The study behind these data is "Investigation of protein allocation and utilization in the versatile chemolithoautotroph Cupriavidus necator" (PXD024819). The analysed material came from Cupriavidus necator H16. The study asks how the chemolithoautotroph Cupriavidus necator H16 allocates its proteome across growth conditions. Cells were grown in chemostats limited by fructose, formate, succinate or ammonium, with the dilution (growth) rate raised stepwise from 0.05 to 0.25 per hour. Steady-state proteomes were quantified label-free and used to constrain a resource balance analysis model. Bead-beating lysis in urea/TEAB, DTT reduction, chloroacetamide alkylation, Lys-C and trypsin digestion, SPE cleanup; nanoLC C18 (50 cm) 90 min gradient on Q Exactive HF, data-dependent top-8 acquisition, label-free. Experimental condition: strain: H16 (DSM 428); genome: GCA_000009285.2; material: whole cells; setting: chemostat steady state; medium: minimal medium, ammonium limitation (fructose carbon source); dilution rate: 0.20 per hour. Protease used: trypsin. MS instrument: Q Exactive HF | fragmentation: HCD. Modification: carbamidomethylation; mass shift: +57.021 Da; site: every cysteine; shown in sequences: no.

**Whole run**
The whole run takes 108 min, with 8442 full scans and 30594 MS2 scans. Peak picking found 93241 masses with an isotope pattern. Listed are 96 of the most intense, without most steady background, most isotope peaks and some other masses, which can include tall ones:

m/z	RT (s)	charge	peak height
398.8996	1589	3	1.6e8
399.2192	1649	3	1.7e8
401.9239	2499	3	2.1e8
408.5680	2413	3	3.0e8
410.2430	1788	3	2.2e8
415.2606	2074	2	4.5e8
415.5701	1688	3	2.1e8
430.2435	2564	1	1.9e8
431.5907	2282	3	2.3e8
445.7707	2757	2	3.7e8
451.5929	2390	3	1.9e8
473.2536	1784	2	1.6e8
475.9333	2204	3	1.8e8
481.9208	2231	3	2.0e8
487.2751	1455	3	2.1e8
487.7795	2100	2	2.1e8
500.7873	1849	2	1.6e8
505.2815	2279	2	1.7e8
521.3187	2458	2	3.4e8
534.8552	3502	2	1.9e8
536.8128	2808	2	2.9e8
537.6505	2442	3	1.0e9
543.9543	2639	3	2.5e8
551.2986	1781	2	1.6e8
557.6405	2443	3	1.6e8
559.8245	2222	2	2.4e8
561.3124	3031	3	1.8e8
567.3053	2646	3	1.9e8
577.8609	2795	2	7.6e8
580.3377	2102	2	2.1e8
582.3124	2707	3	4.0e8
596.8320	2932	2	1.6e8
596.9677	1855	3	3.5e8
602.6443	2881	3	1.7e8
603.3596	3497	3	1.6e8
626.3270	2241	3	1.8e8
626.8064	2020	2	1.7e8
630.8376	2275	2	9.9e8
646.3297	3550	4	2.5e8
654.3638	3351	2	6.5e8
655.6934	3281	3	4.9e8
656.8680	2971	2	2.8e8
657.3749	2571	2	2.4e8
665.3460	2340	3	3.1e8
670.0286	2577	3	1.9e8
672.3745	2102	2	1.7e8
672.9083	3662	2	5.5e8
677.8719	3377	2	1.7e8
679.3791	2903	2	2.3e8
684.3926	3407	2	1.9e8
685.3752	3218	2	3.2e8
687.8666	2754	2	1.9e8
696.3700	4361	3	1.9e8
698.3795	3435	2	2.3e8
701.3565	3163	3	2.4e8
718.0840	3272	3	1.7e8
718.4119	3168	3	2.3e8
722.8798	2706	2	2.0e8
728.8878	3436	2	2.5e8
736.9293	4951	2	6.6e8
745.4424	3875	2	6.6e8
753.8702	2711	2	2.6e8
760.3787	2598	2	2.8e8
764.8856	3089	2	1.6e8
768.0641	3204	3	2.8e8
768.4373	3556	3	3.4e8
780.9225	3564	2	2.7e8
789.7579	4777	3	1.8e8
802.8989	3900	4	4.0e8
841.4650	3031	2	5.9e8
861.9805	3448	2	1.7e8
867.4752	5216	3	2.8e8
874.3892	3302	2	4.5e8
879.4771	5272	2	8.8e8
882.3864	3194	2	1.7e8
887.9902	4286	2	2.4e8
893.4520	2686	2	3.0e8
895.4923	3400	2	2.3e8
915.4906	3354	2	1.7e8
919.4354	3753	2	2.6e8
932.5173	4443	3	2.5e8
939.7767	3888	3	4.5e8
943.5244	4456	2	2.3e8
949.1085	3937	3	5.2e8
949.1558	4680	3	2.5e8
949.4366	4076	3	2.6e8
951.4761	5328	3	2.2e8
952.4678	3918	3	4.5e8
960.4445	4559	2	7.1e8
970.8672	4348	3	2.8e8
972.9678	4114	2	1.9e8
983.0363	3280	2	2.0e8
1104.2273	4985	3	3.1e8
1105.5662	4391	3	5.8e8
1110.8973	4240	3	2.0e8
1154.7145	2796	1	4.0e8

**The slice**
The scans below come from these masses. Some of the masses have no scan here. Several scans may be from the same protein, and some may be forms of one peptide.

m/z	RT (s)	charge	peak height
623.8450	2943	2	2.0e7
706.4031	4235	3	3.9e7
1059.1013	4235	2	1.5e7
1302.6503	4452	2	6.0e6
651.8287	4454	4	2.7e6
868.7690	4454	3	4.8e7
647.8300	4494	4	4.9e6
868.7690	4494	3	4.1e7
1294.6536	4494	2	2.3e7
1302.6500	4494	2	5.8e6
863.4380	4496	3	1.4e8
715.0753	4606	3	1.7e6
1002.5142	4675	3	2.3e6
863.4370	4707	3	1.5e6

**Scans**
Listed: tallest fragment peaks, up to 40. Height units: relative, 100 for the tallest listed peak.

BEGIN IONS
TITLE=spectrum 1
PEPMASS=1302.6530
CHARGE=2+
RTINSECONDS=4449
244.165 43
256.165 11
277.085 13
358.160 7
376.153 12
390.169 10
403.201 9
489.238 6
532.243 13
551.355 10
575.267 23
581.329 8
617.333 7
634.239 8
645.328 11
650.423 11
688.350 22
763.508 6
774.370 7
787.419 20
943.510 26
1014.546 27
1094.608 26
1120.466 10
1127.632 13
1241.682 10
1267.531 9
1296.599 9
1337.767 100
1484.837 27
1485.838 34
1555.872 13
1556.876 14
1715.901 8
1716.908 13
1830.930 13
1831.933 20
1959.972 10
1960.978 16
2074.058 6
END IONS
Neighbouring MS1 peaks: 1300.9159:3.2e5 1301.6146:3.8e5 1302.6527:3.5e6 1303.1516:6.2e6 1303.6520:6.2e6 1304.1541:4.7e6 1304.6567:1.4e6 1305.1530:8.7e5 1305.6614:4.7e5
Fragment matches: 244.165 (y2) | 575.267 (y5) | 688.350 (y6) | 787.419 (y7) | 943.510 (y9) | 1014.546 (y10) | 1127.632 (y11) | 1337.767 (y13) | 1484.837 (y14) | 1555.872 (y15) | 1715.901 (y16) | 1830.930 (y17) | 1959.972 (y18) | 256.165 (b3) | 403.201 (b4) | 532.243 (b5) | 645.328 (b6) | 774.370 (b7) | 1120.466 (b10) | 1267.531 (b11) | 581.329 (b6-CH4SO) | 617.333 (a6) | 277.085 (internal M(ox)E) | 358.160 (internal LED) | 376.153 (internal VM(ox)E) | 390.169 (internal M(ox)EL) | 489.238 (internal VM(ox)EL) | 551.355 (internal PLLAGV) | 1485.838 (y14 M+1) | 1556.876 (y15 M+1) | 1716.908 (y16 M+1) | 1831.933 (y17 M+1) | 1960.978 (y18 M+1)
Possible sequences: {"GVVM(ox)ELEDCAFPLLAGVVITDDPK": "confident, 99%"}
Source protein: Malate dehydrogenase (mdh, Q0K8F5)

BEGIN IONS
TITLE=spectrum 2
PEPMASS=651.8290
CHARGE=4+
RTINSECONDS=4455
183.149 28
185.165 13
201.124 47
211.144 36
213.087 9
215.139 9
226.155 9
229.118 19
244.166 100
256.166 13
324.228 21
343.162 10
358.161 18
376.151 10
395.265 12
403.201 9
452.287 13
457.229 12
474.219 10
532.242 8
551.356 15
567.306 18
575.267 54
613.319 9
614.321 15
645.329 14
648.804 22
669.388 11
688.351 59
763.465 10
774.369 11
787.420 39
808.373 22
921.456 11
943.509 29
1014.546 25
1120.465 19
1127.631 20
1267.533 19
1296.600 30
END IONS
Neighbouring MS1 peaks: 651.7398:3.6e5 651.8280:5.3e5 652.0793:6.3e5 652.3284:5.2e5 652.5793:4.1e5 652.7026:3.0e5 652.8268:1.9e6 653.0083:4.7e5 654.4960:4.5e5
Same neutral mass as scan 1, at another charge and at about the same time. Shared peaks include scan 1's b11, y2, y5, y6, y7, y9, y10 and y11.
Fragment matches: 244.166 (y2) | 474.219 (y4) | 575.267 (y5) | 688.351 (y6) | 787.420 (y7) | 943.509 (y9) | 1014.546 (y10) | 1127.631 (y11) | 669.388 (y13++) | 256.166 (b3) | 403.201 (b4) | 532.242 (b5) | 645.329 (b6) | 774.369 (b7) | 1120.465 (b10) | 1267.533 (b11) | 226.155 (y2-H2O) | 183.149 (internal PL-CO) | 211.144 (internal PL) | 213.087 (internal DP) | 215.139 (internal IT) | 324.228 (internal PLL) | 358.161 (internal LED) | 376.151 (internal VM(ox)E) | 395.265 (internal PLLA) | 452.287 (internal PLLAG) | 551.356 (internal PLLAGV)
Possible sequences: {"GVVM(ox)ELEDCAFPLLAGVVITDDPK": "confident, 99%"}
Source protein: Malate dehydrogenase (mdh, Q0K8F5)

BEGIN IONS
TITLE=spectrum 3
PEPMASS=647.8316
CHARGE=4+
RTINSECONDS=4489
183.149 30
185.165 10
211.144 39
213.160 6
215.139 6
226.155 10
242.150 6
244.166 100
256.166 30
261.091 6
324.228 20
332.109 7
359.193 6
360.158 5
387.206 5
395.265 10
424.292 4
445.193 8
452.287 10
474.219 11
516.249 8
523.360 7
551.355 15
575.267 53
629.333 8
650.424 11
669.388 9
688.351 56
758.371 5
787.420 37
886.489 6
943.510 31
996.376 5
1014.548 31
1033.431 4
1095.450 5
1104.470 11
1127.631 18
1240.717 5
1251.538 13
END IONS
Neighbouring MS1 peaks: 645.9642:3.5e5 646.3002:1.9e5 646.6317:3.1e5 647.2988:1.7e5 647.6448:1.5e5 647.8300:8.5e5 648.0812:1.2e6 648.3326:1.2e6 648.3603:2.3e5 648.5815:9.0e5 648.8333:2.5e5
Relative to scan 2, this peptide measures about 15.99 Da lighter. The peaks in common include scan 2's y4, y5, y6, y7, y9, y10, y11 and y13++. Moved by the same mass: scan 2's b4 to 387.206, b5 to 516.249, b6 to 629.333, b7 to 758.371, b10 to 1104.470.
Fragment matches: 244.166 (y2) | 359.193 (y3) | 474.219 (y4) | 575.267 (y5) | 688.351 (y6) | 787.420 (y7) | 886.489 (y8) | 943.510 (y9) | 1014.548 (y10) | 1127.631 (y11) | 1240.717 (y12) | 669.388 (y13++) | 256.166 (b3) | 387.206 (b4) | 516.249 (b5) | 629.333 (b6) | 758.371 (b7) | 1033.431 (b9) | 1104.470 (b10) | 1251.538 (b11) | 226.155 (y2-H2O) | 183.149 (internal PL-CO) | 185.165 (internal VI-CO) | 211.144 (internal PL) | 213.160 (internal VI) | 215.139 (internal IT) | 242.150 (internal LAG) | 261.091 (internal ME) | 324.228 (internal PLL) | 332.109 (internal TDD) | 360.158 (internal VME) | 395.265 (internal PLLA) | 445.193 (internal ITDD) | 452.287 (internal PLLAG) | 551.355 (internal PLLAGV)
Possible sequences: {"GVVMELEDCAFPLLAGVVITDDPK": "confident, 99%"}
Source protein: Malate dehydrogenase (mdh, Q0K8F5)

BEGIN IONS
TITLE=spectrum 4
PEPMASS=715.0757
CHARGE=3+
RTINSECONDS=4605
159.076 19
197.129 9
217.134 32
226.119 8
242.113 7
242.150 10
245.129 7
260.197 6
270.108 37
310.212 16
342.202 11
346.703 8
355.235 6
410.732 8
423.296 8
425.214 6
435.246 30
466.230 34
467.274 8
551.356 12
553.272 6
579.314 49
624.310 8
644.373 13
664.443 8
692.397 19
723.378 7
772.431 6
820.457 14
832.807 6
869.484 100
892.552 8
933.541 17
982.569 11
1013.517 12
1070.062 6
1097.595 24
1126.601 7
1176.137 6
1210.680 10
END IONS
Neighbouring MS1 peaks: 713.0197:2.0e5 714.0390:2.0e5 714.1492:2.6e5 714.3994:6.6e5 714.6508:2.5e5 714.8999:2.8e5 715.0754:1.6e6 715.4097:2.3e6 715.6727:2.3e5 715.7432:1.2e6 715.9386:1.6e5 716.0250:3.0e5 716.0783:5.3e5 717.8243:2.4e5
Fragment matches: 644.373 (y6) | 772.431 (y7) | 869.484 (y8) | 435.246 (y8++) | 982.569 (y9) | 1097.595 (y10) | 1210.680 (y11) | 270.108 (b2) | 466.230 (b4) | 579.314 (b5) | 692.397 (b6) | 820.457 (b7) | 933.541 (b8) | 242.113 (a2) | 197.129 (internal PV) | 226.119 (internal QP) | 242.150 (internal LQ) | 310.212 (internal PVI) | 342.202 (internal LLD) | 355.235 (internal ILQ) | 423.296 (internal PVIL) | 425.214 (internal PQAQ) | 551.356 (internal PVILQ) | 553.272 (internal PQAQQ) | 624.310 (internal PQAQQA) | 664.443 (internal PVILQL)
Possible sequences: {"(+26)-DQPVILQLLDLPQAQQAVK": "probable, 85%"}
Source protein: Malate dehydrogenase (mdh, Q0K8F5)

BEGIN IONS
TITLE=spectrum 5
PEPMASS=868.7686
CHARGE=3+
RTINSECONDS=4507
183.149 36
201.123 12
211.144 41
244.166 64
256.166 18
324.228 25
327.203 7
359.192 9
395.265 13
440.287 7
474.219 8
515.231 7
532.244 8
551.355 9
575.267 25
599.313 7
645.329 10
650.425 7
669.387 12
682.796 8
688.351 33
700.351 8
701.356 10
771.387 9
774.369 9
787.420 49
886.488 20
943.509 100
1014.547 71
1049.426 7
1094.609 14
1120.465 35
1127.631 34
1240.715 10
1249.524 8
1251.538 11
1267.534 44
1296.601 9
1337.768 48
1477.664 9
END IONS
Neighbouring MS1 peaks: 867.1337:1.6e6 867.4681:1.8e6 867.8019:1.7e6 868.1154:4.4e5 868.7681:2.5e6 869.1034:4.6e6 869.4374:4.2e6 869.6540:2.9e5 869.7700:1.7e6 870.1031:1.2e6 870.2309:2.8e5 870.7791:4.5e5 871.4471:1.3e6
The same neutral mass as scan 2, in a different charge state. Recurring here: that scan's y4, y5, y6, y7, y9, y10, y11 and y13++.
Fragment matches: 244.166 (y2) | 359.192 (y3) | 474.219 (y4) | 575.267 (y5) | 688.351 (y6) | 787.420 (y7) | 886.488 (y8) | 943.509 (y9) | 1014.547 (y10) | 1127.631 (y11) | 1240.715 (y12) | 1337.768 (y13) | 669.387 (y13++) | 256.166 (b3) | 532.244 (b5) | 645.329 (b6) | 774.369 (b7) | 1049.426 (b9) | 1120.465 (b10) | 1267.534 (b11) | 1477.664 (b13) | 1249.524 (b11-H2O) | 183.149 (internal PL-CO) | 211.144 (internal PL) | 324.228 (internal PLL) | 327.203 (internal AGVV) | 395.265 (internal PLLA) | 551.355 (internal PLLAGV)
Possible sequences: {"GVVM(ox)ELEDCAFPLLAGVVITDDPK": "confident, 99%"}
Source protein: Malate dehydrogenase (mdh, Q0K8F5)

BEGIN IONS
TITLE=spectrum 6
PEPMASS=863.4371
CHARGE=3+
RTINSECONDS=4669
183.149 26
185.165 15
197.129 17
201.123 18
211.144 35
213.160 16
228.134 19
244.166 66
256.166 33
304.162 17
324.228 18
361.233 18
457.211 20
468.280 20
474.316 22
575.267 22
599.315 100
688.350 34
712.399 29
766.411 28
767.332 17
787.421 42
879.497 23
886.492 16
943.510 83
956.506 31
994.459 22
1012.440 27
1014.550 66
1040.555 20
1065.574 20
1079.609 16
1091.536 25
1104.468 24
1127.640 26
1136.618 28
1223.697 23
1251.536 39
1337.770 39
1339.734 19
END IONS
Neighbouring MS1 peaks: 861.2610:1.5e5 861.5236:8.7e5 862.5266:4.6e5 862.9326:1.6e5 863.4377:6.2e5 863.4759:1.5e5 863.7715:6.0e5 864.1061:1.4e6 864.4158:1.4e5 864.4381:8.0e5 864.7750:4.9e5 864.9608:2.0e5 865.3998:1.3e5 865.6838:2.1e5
Same neutral mass as scan 3, in a different charge state, but 3 min later. The peaks in common include that scan's y2, y5, y6, y7, y8, y9, y10 and y11.
Fragment matches: 244.166 (y2) | 575.267 (y5) | 688.350 (y6) | 787.421 (y7) | 886.492 (y8) | 943.510 (y9) | 1014.550 (y10) | 1127.640 (y11) | 1337.770 (y13) | 256.166 (b3) | 1104.468 (b10) | 1251.536 (b11) | 1223.697 (y12-NH3) | 183.149 (internal PL-CO) | 185.165 (internal VI-CO) | 211.144 (internal PL) | 213.160 (internal VI) | 228.134 (internal AGV) | 324.228 (internal PLL)
Possible sequences: {"GVVMELEDCAFPLLAGVVITDDPK": "probable, 90%"}
Source protein: Malate dehydrogenase (mdh, Q0K8F5)

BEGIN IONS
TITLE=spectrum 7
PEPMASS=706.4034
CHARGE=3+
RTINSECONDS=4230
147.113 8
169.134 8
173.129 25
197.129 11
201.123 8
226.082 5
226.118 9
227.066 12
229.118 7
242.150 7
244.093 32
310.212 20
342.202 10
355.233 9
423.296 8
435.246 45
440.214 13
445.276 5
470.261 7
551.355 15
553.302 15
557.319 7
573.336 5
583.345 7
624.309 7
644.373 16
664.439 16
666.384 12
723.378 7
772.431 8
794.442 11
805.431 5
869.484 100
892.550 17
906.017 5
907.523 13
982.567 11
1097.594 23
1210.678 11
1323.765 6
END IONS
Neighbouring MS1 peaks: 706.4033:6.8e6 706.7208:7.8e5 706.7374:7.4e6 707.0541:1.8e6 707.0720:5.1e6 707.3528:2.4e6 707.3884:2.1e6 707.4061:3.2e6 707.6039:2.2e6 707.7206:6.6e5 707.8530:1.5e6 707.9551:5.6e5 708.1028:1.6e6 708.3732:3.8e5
Against scan 4, the neutral mass is about 26.02 Da lighter. Shared peaks include that scan's y6, y7, y8, y8++, y9, y10 and y11. Moved by the same mass: that scan's b2 to 244.093, b4 to 440.214, b5 to 553.302, b6 to 666.384, b7 to 794.442.
Fragment matches: 147.113 (y1) | 445.276 (y4) | 573.336 (y5) | 644.373 (y6) | 772.431 (y7) | 869.484 (y8) | 435.246 (y8++) | 982.567 (y9) | 1097.594 (y10) | 1210.678 (y11) | 1323.765 (y12) | 244.093 (b2) | 440.214 (b4) | 553.302 (b5) | 666.384 (b6) | 794.442 (b7) | 907.523 (b8) | 226.082 (b2-H2O) | 227.066 (b2-NH3) | 169.134 (internal PV-CO) | 197.129 (internal PV) | 201.123 (internal LD-CO) | 226.118 (internal QP) | 229.118 (internal LD) | 242.150 (internal LQ) | 310.212 (internal PVI) | 342.202 (internal LLD) | 355.233 (internal ILQ) | 423.296 (internal PVIL) | 470.261 (internal QLLD) | 551.355 (internal PVILQ) | 624.309 (internal PQAQQA) | 664.439 (internal PVILQL)
Possible sequences: {"DQPVILQLLDLPQAQQAVK": "confident, 99%"}
Source protein: Malate dehydrogenase (mdh, Q0K8F5)

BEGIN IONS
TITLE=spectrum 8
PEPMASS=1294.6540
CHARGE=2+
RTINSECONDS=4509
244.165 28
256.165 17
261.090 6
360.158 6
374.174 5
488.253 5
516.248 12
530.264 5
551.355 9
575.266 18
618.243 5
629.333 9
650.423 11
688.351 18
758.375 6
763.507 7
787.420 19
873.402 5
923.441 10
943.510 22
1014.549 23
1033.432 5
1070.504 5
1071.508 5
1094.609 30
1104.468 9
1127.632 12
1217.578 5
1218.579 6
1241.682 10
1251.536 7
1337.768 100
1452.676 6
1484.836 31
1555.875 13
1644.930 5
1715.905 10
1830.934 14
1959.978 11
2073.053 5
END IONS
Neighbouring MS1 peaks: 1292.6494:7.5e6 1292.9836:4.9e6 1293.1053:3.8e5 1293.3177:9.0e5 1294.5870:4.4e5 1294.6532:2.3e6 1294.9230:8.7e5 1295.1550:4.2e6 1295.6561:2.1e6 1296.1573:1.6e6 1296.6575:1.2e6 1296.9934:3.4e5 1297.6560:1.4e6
Same neutral mass as scan 3, in a different charge state and at about the same time. The peaks in common include scan 3's b11, y2, y5, y6, y7, y9, y10 and y11.
Fragment matches: 244.165 (y2) | 575.266 (y5) | 688.351 (y6) | 787.420 (y7) | 943.510 (y9) | 1014.549 (y10) | 1127.632 (y11) | 1337.768 (y13) | 1484.836 (y14) | 1555.875 (y15) | 1715.905 (y16) | 1830.934 (y17) | 1959.978 (y18) | 2073.053 (y19) | 256.165 (b3) | 516.248 (b5) | 629.333 (b6) | 758.375 (b7) | 873.402 (b8) | 1033.432 (b9) | 1104.468 (b10) | 1251.536 (b11) | 488.253 (a5) | 261.090 (internal ME) | 360.158 (internal VME) | 374.174 (internal MEL) | 551.355 (internal PLLAGV)
Possible sequences: {"GVVMELEDCAFPLLAGVVITDDPK": "confident, 99%"}
Source protein: Malate dehydrogenase (mdh, Q0K8F5)

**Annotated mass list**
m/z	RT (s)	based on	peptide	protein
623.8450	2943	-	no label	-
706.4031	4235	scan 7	DQPVILQLLDLPQAQQAVK	mdh
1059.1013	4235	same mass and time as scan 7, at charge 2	DQPVILQLLDLPQAQQAVK	mdh
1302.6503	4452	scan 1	GVVM(ox)ELEDCAFPLLAGVVITDDPK	mdh
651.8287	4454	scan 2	GVVM(ox)ELEDCAFPLLAGVVITDDPK	mdh
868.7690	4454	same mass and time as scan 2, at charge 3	GVVM(ox)ELEDCAFPLLAGVVITDDPK	mdh
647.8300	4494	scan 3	GVVMELEDCAFPLLAGVVITDDPK	mdh
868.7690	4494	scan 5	GVVM(ox)ELEDCAFPLLAGVVITDDPK	mdh
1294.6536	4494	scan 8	GVVMELEDCAFPLLAGVVITDDPK	mdh
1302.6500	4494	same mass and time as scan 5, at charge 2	GVVM(ox)ELEDCAFPLLAGVVITDDPK	mdh
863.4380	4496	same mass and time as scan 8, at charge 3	GVVMELEDCAFPLLAGVVITDDPK	mdh
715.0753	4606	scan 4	(+26)-DQPVILQLLDLPQAQQAVK	mdh
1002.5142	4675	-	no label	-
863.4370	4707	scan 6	GVVMELEDCAFPLLAGVVITDDPK	mdh

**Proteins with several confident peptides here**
- Scans 1, 2, 3, 4, 5, 6, 7 and 8: 2 peptides of Malate dehydrogenase (mdh, Q0K8F5). These scans cover residues 34-76 of its 327 residues.